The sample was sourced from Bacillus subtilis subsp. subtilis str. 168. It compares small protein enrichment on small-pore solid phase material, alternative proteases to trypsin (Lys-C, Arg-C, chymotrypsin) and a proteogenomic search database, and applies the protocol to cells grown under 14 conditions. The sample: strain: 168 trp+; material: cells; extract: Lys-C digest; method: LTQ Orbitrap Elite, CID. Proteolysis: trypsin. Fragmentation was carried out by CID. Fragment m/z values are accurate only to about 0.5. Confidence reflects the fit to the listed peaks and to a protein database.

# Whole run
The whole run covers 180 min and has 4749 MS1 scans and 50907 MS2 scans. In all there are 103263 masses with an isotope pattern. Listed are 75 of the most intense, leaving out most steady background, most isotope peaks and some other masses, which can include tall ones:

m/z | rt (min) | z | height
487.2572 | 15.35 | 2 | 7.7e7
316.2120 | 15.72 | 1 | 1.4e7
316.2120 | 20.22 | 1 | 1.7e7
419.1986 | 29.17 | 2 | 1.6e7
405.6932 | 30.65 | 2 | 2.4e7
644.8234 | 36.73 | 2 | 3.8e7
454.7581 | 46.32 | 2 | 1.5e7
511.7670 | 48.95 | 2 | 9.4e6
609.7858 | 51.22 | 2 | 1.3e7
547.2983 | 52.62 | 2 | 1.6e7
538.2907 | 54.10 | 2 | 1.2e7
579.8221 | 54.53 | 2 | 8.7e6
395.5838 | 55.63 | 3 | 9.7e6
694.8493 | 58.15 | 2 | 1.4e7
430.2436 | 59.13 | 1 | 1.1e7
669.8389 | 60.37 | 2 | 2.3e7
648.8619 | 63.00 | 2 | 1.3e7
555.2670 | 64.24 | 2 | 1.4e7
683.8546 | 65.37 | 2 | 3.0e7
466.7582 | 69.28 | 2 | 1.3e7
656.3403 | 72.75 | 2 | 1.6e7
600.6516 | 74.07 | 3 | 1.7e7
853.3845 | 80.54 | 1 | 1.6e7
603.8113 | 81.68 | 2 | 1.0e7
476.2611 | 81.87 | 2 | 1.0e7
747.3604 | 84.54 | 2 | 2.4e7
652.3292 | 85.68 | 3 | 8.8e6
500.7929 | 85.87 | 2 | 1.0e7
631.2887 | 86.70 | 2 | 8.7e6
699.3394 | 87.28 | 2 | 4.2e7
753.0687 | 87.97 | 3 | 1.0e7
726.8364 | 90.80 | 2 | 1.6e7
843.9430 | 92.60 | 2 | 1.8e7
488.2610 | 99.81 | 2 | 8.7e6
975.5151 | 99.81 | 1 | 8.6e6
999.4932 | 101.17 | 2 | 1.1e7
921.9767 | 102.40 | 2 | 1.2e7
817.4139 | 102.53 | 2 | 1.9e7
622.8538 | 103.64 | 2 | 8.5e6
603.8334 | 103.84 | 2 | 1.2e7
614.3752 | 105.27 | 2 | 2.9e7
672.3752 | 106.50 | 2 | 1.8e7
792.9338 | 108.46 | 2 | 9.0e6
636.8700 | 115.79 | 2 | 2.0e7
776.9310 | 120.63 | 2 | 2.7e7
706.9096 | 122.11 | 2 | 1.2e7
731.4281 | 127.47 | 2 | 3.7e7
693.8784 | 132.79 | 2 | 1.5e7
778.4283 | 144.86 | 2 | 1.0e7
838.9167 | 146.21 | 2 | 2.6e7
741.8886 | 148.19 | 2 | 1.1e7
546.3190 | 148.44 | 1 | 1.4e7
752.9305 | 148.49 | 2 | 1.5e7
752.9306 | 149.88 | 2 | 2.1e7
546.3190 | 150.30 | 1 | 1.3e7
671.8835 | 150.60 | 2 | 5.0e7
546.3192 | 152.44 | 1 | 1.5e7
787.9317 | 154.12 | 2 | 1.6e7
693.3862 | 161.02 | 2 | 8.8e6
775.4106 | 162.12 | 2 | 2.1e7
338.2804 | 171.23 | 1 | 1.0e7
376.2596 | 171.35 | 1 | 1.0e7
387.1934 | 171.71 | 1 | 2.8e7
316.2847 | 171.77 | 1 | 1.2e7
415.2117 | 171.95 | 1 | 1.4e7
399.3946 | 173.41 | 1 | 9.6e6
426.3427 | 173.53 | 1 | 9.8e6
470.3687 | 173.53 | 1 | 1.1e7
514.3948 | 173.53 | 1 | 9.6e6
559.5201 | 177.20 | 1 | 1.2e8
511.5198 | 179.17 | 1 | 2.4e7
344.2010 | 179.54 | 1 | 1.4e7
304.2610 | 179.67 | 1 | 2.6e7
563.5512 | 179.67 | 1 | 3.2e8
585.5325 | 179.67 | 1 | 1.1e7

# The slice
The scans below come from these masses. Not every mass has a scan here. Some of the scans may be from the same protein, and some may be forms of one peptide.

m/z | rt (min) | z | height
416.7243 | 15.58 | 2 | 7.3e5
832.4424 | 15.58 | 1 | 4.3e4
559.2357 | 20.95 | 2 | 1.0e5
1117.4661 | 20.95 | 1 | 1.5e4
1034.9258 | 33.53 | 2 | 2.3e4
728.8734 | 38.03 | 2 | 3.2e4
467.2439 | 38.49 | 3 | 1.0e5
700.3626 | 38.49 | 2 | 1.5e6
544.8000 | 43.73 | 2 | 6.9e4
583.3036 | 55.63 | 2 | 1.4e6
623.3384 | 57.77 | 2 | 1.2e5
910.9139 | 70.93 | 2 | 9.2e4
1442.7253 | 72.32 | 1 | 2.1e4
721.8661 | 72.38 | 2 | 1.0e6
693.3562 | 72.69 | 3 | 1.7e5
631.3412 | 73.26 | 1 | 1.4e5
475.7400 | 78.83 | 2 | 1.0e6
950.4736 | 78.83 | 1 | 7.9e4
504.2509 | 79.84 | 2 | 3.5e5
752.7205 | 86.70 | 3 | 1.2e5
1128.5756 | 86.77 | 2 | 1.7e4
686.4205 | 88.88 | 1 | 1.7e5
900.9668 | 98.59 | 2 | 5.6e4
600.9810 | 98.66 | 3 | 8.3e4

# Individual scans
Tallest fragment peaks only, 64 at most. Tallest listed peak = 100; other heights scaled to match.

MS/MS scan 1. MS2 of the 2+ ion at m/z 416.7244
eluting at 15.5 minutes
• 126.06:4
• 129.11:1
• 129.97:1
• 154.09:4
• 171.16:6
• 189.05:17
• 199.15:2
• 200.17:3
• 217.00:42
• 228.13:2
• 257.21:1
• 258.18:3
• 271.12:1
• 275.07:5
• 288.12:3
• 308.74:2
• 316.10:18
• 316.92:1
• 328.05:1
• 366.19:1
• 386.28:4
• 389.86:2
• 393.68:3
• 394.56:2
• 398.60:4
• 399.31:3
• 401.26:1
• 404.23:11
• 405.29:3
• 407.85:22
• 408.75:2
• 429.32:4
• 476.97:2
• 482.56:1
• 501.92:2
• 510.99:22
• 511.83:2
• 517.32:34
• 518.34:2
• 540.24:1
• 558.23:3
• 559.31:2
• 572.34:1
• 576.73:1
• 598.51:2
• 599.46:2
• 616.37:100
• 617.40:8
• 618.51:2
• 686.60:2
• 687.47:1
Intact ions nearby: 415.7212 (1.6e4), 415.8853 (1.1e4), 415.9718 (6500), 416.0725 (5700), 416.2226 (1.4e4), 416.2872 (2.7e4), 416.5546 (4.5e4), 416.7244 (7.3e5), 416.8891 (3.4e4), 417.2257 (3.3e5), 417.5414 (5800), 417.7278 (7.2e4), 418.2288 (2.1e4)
Annotated peaks: 275.07 (y2 +QK), 404.23 (y3 +E), 517.32 (y4 +L), 616.37 (y5 +V), 308.74 (y5 2+), 217.00 (b2 +SE), 316.10 (b3 +V), 429.32 (b4 +L), 558.23 (b5 +E), 258.18 (y2-NH3), 386.28 (y3-H2O), 189.05 (a2), 288.12 (a3), 407.85 (prec-H2O 2+), 405.29 (y3 iso1), 518.34 (y4 iso1), 617.40 (y5 iso1)
Interpretation: SEVLEQK, probability 99%

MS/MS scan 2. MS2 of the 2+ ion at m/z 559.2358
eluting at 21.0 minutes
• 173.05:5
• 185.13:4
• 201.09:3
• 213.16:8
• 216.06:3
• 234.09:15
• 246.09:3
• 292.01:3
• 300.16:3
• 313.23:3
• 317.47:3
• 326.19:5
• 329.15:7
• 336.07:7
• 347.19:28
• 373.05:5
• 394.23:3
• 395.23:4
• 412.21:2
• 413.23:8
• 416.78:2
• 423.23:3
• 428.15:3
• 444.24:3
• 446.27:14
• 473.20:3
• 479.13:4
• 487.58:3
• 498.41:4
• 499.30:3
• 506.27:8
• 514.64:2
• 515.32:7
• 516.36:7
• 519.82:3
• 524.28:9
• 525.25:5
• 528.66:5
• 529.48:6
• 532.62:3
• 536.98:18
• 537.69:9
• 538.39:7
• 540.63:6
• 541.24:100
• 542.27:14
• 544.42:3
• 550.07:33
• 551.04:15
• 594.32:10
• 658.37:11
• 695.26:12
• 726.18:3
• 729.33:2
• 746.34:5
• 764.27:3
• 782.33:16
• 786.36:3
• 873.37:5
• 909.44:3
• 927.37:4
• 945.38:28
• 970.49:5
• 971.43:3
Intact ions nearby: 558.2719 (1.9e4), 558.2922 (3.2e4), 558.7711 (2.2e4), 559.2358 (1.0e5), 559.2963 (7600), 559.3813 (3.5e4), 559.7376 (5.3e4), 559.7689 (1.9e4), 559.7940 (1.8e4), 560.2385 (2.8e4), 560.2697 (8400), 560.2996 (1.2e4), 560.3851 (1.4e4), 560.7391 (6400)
Annotated peaks: 234.09 (y2 +SK), 479.13 (y5 +SSA), 594.32 (y6 +D), 695.26 (y7 +T), 782.33 (y8 +S), 945.38 (y9 +Y), 473.20 (y9 2+), 173.05 (b1 +(carb)-E), 336.07 (b2 +Y), 423.23 (b3 +S), 524.28 (b4 +T), 726.18 (b6 +DS), 216.06 (y2-H2O), 764.27 (y8-H2O), 927.37 (y9-H2O), 506.27 (b4-H2O), 550.07 (prec-H2O 2+)
Interpretation: (carb)-EYSTDSSASK, probability 90%

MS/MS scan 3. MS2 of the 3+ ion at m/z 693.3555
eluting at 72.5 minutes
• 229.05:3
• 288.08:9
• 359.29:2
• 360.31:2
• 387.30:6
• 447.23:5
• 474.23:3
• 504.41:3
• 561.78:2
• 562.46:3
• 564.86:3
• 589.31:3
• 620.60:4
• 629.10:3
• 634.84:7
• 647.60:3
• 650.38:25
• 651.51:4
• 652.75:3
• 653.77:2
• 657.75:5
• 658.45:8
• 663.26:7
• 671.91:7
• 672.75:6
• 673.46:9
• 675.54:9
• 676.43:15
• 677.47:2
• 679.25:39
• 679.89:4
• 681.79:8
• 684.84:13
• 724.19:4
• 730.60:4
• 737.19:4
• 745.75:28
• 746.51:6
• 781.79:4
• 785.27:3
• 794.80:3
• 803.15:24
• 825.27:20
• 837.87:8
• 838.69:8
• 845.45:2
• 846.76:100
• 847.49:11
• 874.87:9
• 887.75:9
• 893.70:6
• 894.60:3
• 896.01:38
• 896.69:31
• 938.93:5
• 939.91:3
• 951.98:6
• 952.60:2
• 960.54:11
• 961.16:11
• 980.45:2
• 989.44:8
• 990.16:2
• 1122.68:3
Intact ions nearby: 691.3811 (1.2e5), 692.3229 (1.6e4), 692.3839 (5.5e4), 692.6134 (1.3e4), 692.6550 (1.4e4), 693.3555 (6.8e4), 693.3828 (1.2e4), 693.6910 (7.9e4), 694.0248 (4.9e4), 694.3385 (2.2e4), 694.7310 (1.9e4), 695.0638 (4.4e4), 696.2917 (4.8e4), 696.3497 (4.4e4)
Annotated peaks: 673.46 (y5), 730.60 (y6 +G), 1122.68 (y9 +TQY), 561.78 (y9 2+), 647.60 (y10 2+ +K(carb)), 745.75 (y12 2+ +PV), 803.15 (y13 2+ +D), 846.76 (y14 2+ +S), 896.01 (y15 2+ +V), 960.54 (y16 2+ +E), 989.44 (y17 2+ +G), 288.08 (b3 +TGE), 387.30 (b4 +V), 474.23 (b5 +S), 589.31 (b6 +D), 785.27 (b8 +PV)
Interpretation: TGEVSDPVK(carb)TQYGYHIIK, probability 90%

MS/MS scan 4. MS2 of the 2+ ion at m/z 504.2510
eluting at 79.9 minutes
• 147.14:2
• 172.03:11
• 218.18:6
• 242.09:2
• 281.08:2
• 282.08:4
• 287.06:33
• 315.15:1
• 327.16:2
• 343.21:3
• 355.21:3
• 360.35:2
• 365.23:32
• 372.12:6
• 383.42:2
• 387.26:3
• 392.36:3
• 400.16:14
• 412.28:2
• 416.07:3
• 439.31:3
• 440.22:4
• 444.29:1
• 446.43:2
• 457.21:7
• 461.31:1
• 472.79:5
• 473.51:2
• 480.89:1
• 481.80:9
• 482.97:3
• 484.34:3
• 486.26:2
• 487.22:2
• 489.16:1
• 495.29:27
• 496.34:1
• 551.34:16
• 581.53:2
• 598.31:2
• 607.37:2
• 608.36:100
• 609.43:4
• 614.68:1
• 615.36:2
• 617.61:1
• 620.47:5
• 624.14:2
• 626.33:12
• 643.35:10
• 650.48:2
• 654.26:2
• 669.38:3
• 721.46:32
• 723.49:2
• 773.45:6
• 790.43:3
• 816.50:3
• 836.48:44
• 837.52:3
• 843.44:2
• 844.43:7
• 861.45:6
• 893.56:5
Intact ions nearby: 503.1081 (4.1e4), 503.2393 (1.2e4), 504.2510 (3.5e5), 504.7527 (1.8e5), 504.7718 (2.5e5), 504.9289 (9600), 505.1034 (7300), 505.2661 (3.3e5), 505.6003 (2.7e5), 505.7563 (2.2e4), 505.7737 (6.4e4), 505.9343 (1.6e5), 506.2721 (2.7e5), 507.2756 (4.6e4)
Annotated peaks: 147.14 (y1 +K), 218.18 (y2 +A), 365.23 (y3 +F), 551.34 (y4 +W), 608.36 (y5 +G), 721.46 (y6 +L), 836.48 (y7 +D), 893.56 (y8 +G), 172.03 (b2 +(cam)-GG), 287.06 (b3 +D), 400.16 (b4 +L), 457.21 (b5 +G), 643.35 (b6 +W), 790.43 (b7 +F), 861.45 (b8 +A), 439.31 (b5-H2O), 626.33 (b6-NH3), 843.44 (b8-H2O), 615.36 (a6), 495.29 (prec-H2O 2+), 609.43 (y5 iso1), 837.52 (y7 iso1)
Interpretation: (cam)-GGDLGWFAK, probability 80%; or another sequence or form, probability 20%

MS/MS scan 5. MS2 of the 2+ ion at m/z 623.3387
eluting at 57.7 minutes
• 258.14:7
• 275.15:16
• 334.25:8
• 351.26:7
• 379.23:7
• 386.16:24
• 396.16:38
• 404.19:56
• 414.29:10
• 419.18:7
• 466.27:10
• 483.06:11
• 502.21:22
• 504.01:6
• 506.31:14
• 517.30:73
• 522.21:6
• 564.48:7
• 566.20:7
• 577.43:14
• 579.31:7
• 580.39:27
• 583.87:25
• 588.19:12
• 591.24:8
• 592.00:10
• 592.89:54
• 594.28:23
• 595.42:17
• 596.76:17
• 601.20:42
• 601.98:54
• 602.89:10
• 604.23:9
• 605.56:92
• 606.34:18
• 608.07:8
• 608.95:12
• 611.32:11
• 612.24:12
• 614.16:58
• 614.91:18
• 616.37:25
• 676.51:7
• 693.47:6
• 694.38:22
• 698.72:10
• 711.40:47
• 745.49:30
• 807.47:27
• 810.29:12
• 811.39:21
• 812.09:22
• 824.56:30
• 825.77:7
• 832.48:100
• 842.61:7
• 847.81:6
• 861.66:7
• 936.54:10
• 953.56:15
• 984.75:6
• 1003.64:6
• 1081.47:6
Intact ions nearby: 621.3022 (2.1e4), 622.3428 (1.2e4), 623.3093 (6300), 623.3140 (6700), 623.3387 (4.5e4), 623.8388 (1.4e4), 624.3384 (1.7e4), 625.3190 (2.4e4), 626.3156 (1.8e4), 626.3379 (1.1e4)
Against scan 1, the neutral mass is about 413.23 Da heavier. Shared peaks include that scan's y2, y3, y4 and y5. Moved by the same mass: scan 1's b4 to 842.61 (b7 here).
Annotated peaks: 275.15 (y2 +QK), 404.19 (y3 +E), 517.30 (y4 +L), 616.37 (y5 +V), 745.49 (y6 +E), 832.48 (y7 +S), 1003.64 (y8 +K(carb)), 502.21 (y8 2+), 414.29 (b3 +ELK(carb)), 842.61 (b7), 258.14 (y2-NH3), 396.16 (b3-H2O), 612.24 (b5-H2O), 711.40 (b6-H2O), 953.56 (b8-H2O), 1081.47 (b9-H2O), 386.16 (a3 or y3-H2O), 614.16 (prec-H2O 2+)
Interpretation: ELK(carb)SEVLEQK, probability 90%

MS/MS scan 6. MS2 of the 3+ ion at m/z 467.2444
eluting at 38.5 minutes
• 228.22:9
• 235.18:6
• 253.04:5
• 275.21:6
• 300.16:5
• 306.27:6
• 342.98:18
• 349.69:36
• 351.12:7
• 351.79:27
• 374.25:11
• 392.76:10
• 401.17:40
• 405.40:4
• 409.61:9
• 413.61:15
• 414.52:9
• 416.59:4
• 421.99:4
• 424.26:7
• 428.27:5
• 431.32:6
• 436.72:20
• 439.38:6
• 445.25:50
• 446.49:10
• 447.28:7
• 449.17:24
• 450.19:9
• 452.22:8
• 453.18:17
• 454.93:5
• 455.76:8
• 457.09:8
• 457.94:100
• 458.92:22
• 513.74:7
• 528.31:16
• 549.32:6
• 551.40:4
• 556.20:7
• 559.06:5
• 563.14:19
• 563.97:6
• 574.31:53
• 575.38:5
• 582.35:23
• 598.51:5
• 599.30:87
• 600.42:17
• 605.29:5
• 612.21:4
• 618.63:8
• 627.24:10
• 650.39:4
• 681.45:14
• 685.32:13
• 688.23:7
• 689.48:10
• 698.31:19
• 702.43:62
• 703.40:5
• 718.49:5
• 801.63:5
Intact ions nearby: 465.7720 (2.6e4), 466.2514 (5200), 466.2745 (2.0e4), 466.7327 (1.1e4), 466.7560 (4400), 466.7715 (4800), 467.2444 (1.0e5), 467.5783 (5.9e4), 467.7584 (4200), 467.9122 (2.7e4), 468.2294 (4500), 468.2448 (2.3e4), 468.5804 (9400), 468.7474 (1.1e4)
Annotated peaks: 275.21 (y2 +QK), 374.25 (y3 +V), 445.25 (y4 +A), 574.31 (y5 +E), 702.43 (y6 +Q), 351.79 (y6 2+), 401.17 (y7 2+ +V), 436.72 (y8 2+ +A), 228.22 (b2 +LN), 528.31 (b5 +DNA), 599.30 (b6 +A), 300.16 (b6 2+), 698.31 (b7 +V), 349.69 (b7 2+), 413.61 (b8 2+ +Q), 513.74 (b10 2+ +EA), 563.14 (b11 2+ +V), 627.24 (b12 2+ +Q), 685.32 (y6-NH3), 575.38 (y5 iso1), 600.42 (b6 iso1), 703.40 (y6 iso1)
Interpretation: LNDNAAVQEAVQK, probability 99%

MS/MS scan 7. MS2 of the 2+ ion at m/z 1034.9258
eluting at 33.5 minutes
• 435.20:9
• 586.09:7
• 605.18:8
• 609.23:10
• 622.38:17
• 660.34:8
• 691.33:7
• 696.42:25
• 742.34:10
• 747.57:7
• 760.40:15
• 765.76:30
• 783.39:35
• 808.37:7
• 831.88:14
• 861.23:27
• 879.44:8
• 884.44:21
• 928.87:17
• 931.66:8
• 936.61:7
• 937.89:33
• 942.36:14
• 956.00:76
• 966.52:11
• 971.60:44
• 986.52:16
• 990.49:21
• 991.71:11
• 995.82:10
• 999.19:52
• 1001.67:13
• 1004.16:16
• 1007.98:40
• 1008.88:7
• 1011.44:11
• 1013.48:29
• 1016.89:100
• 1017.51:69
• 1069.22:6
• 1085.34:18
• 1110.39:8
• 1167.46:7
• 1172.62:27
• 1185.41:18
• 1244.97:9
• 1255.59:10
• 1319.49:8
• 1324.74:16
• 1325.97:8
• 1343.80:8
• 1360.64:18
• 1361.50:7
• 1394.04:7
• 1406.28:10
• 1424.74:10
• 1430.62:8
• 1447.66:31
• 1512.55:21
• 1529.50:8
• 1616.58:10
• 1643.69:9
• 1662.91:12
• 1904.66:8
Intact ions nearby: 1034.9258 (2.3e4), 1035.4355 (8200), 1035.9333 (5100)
Annotated peaks: 435.20 (y4), 609.23 (y6 +SS), 696.42 (y7 +S), 783.39 (y8 +S), 884.44 (y9 +T), 971.60 (y10 +S), 1085.34 (y11 +N), 1172.62 (y12 +S), 1360.64 (y14 +ST), 1447.66 (y15 +S), 1662.91 (y17 +NT), 831.88 (y17 2+), 956.00 (y19 2+ +TF), 622.38 (b5), 1185.41 (b11), 1255.59 (y13-H2O), 1430.62 (y15-NH3), 605.18 (b5-NH3), 691.33 (b6-H2O), 879.44 (b8-H2O), 966.52 (b9-H2O), 1167.46 (b11-H2O), 1529.50 (b15-H2O), 1616.58 (b16-H2O), 1904.66 (b19-H2O), 1361.50 (y14 iso1)
Interpretation: (carb)-DTFNTSSTSNSTSSSSSNSK, probability 75%; or another sequence or form, probability 25%

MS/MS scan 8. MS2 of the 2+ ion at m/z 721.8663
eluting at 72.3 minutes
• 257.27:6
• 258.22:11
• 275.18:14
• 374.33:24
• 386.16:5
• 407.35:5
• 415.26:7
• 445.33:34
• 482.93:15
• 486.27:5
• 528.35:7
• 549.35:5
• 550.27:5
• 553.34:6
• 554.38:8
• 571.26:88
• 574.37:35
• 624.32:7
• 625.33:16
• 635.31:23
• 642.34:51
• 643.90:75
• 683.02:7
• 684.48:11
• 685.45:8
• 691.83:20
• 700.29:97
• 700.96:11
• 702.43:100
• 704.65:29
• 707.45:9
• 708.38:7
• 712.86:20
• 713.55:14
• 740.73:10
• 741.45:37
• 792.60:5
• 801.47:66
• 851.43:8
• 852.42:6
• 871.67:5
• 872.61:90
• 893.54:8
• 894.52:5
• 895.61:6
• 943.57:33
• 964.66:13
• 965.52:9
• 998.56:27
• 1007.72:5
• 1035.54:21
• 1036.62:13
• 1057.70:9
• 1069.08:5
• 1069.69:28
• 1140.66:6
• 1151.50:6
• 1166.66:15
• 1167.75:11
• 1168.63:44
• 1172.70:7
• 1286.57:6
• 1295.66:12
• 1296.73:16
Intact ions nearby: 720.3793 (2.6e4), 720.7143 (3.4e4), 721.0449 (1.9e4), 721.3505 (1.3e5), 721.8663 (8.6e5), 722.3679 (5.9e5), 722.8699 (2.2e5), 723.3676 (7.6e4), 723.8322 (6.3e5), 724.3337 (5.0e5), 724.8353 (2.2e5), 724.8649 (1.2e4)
Relative to scan 6, this peptide measures about 43.01 Da heavier. Recurring here: scan 6's y2, y3, y4, y5 and y6. Moved by the same mass: scan 6's b5 to 571.26, b6 to 642.34, b7 to 741.45.
Annotated peaks: 275.18 (y2 +QK), 374.33 (y3 +V), 445.33 (y4 +A), 574.37 (y5 +E), 702.43 (y6 +Q), 801.47 (y7 +V), 872.61 (y8 +A), 943.57 (y9 +A), 1057.70 (y10 +N), 1172.70 (y11 +D), 1286.57 (y12 +N), 643.90 (y12 2+), 386.16 (b3 +(carb)-LND), 571.26 (b5 +NA), 642.34 (b6 +A), 741.45 (b7 +V), 998.56 (b9 +QE), 1069.69 (b10 +A), 1168.63 (b11 +V), 1296.73 (b12 +Q), 257.27 (y2-H2O), 258.22 (y2-NH3), 684.48 (y6-H2O), 553.34 (b5-H2O), 554.38 (b5-NH3), 624.32 (b6-H2O), 625.33 (b6-NH3), 851.43 (b8-H2O), 1151.50 (b11-NH3), 1140.66 (a11), 712.86 (prec-H2O 2+)
Interpretation: (carb)-LNDNAAVQEAVQK, probability 85%; or another sequence or form, probability 15%

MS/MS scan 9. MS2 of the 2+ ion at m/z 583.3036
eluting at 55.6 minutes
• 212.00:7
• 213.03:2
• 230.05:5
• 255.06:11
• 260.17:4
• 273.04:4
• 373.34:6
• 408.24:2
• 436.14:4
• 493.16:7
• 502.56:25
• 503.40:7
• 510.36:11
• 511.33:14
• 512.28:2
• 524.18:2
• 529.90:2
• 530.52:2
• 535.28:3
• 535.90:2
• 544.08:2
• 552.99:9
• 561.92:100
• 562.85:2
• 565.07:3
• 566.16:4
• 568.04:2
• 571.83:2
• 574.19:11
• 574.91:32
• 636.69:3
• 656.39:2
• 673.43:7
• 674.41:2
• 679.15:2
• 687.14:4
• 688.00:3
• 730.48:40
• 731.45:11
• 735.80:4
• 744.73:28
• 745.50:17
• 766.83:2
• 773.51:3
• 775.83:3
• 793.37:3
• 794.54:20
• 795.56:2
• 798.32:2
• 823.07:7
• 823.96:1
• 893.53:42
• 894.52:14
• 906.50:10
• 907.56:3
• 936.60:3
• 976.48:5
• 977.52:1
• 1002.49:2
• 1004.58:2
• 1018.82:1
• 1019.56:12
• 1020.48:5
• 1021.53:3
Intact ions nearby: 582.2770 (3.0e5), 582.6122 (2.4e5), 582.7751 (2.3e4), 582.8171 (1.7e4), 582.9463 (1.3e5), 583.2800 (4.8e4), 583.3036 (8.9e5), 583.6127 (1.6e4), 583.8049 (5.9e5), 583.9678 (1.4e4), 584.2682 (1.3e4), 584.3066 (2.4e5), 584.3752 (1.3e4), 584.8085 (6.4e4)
Annotated peaks: 260.17 (y2 +IK), 373.34 (y3 +I), 510.36 (y4 +H), 673.43 (y5 +Y), 730.48 (y6 +G), 893.53 (y7 +Y), 511.33 (y8 2+ +Q), 273.04 (b2 +(carb)-TQ), 436.14 (b3 +Y), 493.16 (b4 +G), 793.37 (b6 +YH), 906.50 (b7 +I), 1019.56 (b8 +I), 255.06 (b2-H2O), 408.24 (a3), 574.19 (prec-H2O 2+), 674.41 (y5 iso1), 731.45 (y6 iso1), 894.52 (y7 iso1), 907.56 (b7 iso1), 1020.48 (b8 iso1)
Interpretation: (carb)-TQYGYHIIK, probability 90%

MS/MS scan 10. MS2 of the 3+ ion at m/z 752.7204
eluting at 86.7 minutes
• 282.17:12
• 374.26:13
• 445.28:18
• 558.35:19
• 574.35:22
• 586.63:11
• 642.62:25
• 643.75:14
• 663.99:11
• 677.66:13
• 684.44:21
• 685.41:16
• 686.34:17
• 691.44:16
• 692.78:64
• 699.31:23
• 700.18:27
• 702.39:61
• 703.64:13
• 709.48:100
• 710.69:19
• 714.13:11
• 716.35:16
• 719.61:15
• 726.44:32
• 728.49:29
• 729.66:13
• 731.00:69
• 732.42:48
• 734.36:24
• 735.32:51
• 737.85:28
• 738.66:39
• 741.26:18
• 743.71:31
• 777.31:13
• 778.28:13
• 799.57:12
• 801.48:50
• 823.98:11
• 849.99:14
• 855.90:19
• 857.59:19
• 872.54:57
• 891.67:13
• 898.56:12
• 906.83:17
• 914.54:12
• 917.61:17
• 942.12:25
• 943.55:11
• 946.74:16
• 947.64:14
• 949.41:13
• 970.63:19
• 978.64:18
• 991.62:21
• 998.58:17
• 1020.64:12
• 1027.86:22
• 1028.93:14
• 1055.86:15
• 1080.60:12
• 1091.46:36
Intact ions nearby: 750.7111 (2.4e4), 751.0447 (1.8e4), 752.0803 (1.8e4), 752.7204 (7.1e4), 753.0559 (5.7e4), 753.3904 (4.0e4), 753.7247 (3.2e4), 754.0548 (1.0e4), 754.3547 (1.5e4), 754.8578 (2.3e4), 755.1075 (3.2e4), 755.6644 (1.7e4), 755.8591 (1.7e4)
Against scan 8, the neutral mass is about 813.42 Da heavier. The peaks in common include that scan's y3, y4, y5, y6, y7, y8 and y9.
Annotated peaks: 374.26 (y3 +VQK), 445.28 (y4 +A), 574.35 (y5 +E), 702.39 (y6 +Q), 801.48 (y7 +V), 872.54 (y8 +A), 943.55 (y9 +A), 849.99 (y15 2+), 914.54 (y16 2+ +E), 1020.64 (y18 2+ +VL), 558.35 (b5), 686.34 (b6 +Q), 970.63 (b8 +K(carb)L), 692.78 (b12 2+), 728.49 (b13 2+ +A), 942.12 (b17 2+), 991.62 (b18 2+ +V), 1055.86 (b19 2+ +Q)
Interpretation: SEVLEQK(carb)LNDNAAVQEAVQK, probability 90%

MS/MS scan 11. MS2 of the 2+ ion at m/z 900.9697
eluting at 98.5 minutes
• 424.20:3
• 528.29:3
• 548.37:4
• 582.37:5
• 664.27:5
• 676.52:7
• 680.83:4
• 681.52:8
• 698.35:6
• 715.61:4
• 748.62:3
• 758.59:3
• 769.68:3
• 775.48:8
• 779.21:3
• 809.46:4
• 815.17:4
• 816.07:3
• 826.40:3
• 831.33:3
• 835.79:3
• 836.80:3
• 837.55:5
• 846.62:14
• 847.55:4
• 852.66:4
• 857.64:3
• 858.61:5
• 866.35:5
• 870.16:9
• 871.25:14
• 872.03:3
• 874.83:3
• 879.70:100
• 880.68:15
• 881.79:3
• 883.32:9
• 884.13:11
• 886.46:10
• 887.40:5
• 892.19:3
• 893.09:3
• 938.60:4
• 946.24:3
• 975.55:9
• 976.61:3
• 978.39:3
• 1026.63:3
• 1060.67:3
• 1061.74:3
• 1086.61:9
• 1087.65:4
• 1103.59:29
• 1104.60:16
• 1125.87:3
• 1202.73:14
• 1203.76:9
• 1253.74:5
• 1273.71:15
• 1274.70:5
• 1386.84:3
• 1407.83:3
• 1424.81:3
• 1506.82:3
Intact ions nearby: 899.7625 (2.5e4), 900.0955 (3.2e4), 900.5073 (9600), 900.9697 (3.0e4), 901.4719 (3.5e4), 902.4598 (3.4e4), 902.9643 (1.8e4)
Against scan 6, the neutral mass is about 401.21 Da heavier. The peaks in common include scan 6's b5 and b7. Moved by the same mass: scan 6's y2 to 676.52 (y5 here), y3 to 775.48 (y6 here), y4 to 846.62 (y7 here), y5 to 975.55 (y8 here), y6 to 1103.59 (y9 here).
Annotated peaks: 548.37 (y4), 676.52 (y5 +Q), 775.48 (y6 +V), 846.62 (y7 +A), 975.55 (y8 +E), 1103.59 (y9 +Q), 1202.73 (y10 +V), 1273.71 (y11 +A), 528.29 (b5), 698.35 (b7 +AV), 826.40 (b8 +Q), 1026.63 (b10 +EA), 1253.74 (b12 +VQ), 1424.81 (b13 +K(carb)), 1086.61 (y9-NH3), 582.37 (b6-NH3), 809.46 (b8-NH3), 1506.82 (b14-NH3), 847.55 (y7 iso1), 976.61 (y8 iso1), 1087.65 (y9-NH3 iso1), 1104.60 (y9 iso1), 1203.76 (y10 iso1), 1274.70 (y11 iso1)
Interpretation: LNDNAAVQEAVQK(carb)VMK, probability 90%

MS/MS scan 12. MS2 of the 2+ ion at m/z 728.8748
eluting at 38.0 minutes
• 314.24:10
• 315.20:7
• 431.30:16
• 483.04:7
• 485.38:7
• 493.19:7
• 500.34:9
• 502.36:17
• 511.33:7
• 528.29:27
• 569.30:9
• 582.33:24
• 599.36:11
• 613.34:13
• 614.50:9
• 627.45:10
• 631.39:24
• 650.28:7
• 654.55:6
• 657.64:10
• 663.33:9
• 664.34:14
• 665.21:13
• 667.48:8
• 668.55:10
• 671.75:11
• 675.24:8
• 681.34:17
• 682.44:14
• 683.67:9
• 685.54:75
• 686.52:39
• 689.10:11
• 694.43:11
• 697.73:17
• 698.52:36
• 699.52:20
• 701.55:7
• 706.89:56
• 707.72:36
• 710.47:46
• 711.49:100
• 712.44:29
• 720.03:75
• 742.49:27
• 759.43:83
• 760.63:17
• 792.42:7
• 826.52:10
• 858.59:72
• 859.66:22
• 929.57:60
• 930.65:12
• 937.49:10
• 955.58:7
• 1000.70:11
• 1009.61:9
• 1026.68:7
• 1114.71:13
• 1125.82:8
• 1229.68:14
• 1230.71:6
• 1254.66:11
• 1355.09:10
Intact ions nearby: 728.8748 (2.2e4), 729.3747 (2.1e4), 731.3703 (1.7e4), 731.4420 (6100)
Annotated peaks: nothing assigned
Interpretation: unidentified

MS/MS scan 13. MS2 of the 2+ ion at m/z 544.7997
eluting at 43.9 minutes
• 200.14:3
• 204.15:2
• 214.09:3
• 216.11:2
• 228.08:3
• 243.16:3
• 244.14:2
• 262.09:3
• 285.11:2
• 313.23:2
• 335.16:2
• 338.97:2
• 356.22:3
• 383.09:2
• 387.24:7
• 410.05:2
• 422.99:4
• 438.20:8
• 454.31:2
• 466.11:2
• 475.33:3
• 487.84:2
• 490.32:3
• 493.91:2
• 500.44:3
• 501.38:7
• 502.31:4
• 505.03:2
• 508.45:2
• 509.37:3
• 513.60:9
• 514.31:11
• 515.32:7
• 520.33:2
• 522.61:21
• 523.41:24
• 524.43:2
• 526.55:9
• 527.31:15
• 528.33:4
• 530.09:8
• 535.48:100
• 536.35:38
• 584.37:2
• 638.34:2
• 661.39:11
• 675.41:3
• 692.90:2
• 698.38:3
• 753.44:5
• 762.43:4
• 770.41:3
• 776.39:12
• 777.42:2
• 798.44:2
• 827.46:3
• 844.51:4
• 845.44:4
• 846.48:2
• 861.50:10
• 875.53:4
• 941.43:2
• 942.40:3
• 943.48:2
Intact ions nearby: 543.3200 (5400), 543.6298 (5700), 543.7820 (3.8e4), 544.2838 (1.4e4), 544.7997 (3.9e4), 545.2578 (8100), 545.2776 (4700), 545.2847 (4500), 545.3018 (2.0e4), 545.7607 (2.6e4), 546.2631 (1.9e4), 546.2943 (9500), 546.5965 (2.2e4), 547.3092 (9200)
Annotated peaks: nothing assigned
Interpretation: no peptide assigned

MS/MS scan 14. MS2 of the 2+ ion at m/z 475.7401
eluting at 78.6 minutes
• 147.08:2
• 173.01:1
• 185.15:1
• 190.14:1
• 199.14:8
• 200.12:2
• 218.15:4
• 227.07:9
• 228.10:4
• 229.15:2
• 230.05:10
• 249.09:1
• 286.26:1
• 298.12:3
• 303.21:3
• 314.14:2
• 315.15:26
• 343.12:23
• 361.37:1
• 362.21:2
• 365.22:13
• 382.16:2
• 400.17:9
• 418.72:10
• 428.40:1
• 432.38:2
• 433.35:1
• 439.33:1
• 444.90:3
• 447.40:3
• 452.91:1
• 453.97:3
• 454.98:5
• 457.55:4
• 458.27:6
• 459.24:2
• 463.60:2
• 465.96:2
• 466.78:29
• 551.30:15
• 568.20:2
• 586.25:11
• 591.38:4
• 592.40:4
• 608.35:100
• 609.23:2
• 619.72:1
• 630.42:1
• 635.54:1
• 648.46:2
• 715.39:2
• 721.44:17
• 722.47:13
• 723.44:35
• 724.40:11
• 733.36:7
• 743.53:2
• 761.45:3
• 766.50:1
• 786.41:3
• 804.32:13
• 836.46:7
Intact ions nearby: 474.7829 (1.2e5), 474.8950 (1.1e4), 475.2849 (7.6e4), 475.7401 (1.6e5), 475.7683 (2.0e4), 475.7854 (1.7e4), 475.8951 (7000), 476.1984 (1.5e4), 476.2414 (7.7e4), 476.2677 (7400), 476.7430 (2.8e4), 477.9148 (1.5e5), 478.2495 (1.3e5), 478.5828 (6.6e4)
Annotated peaks: 218.15 (y2 +AK), 365.22 (y3 +F), 551.30 (y4 +W), 608.35 (y5 +G), 721.44 (y6 +L), 836.46 (y7 +D), 418.72 (y7 2+), 447.40 (y8 2+ +G), 230.05 (b3 +GGD), 343.12 (b4 +L), 400.17 (b5 +G), 586.25 (b6 +W), 733.36 (b7 +F), 804.32 (b8 +A), 591.38 (y5-NH3), 786.41 (b8-H2O), 315.15 (a4), 466.78 (prec-H2O 2+), 609.23 (y5 iso1)
Interpretation: GGDLGWFAK, probability 99%

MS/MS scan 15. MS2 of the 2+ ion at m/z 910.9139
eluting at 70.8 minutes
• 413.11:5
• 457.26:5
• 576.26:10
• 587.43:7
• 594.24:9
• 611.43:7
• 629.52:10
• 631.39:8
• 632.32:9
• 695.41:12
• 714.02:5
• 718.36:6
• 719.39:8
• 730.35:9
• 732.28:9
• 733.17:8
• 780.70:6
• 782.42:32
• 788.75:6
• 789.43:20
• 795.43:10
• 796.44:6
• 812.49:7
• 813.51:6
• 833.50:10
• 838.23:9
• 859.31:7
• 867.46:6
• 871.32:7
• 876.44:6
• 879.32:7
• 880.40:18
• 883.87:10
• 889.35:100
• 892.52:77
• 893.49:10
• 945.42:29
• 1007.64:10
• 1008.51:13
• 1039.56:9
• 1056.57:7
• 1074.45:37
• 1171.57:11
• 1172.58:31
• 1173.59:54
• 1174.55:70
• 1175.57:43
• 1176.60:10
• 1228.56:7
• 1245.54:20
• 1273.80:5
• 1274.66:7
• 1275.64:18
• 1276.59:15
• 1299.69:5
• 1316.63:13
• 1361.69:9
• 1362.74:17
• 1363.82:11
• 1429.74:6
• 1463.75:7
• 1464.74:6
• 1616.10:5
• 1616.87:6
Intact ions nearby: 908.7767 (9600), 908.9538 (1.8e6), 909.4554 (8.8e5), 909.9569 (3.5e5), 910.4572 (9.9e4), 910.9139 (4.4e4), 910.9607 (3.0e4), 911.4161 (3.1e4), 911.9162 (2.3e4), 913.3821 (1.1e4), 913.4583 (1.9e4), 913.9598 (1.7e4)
Against scan 2, this peptide measures about 703.36 Da heavier. Shared peaks include that scan's y6, y7, y8 and y9. Moved by the same mass: that scan's b1 to 876.44 (b7 here), b2 to 1039.56 (b8 here).
Annotated peaks: 594.24 (y6), 695.41 (y7 +T), 782.42 (y8 +S), 945.42 (y9 +Y), 1074.45 (y10 +E), 1245.54 (y11 +K(carb)), 1316.63 (y12 +A), 576.26 (b5), 876.44 (b7 +K(carb)E), 1039.56 (b8 +Y), 1056.57 (y10-H2O), 1228.56 (y11-NH3), 1299.69 (y12-NH3), 730.35 (b6-NH3), 859.31 (b7-NH3), 719.39 (a6)
Interpretation: FEDLAK(carb)EYSTDSSASK, probability 90%

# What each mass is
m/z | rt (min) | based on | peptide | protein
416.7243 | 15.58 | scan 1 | SEVLEQK | prsA
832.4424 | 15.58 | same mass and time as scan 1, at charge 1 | SEVLEQK | prsA
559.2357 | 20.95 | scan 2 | (carb)-EYSTDSSASK | prsA
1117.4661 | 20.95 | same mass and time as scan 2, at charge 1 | (carb)-EYSTDSSASK | prsA
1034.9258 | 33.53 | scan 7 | (carb)-DTFNTSSTSNSTSSSSSNSK (uncertain) | prsA, if the peptide is right
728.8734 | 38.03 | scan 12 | unassigned | -
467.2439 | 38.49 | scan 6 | LNDNAAVQEAVQK | prsA
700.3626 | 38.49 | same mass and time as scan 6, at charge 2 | LNDNAAVQEAVQK | prsA
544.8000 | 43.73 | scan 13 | unassigned | -
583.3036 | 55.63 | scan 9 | (carb)-TQYGYHIIK | prsA
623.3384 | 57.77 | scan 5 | ELK(carb)SEVLEQK | prsA
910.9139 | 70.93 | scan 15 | FEDLAK(carb)EYSTDSSASK | prsA
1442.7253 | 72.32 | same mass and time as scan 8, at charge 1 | (carb)-LNDNAAVQEAVQK | prsA
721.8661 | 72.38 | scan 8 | (carb)-LNDNAAVQEAVQK | prsA
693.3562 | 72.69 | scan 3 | TGEVSDPVK(carb)TQYGYHIIK | prsA
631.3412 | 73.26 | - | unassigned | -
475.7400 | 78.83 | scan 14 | GGDLGWFAK | prsA
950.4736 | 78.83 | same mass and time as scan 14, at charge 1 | GGDLGWFAK | prsA
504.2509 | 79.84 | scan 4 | (cam)-GGDLGWFAK (uncertain) | prsA, if the peptide is right
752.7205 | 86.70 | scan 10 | SEVLEQK(carb)LNDNAAVQEAVQK | prsA
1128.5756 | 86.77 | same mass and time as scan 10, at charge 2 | SEVLEQK(carb)LNDNAAVQEAVQK | prsA
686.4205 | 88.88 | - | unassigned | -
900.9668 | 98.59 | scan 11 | LNDNAAVQEAVQK(carb)VMK | prsA
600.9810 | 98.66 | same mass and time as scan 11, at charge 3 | LNDNAAVQEAVQK(carb)VMK | prsA

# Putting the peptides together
- Scans 1, 2, 3, 5, 6, 8, 9, 10, 11, 14 and 15: 10 peptides of Foldase protein PrsA (prsA, P24327). These scans cover residues 163-187, 204-221 and 235-260 of its 292 residues. Scans 4 and 7 may belong here too.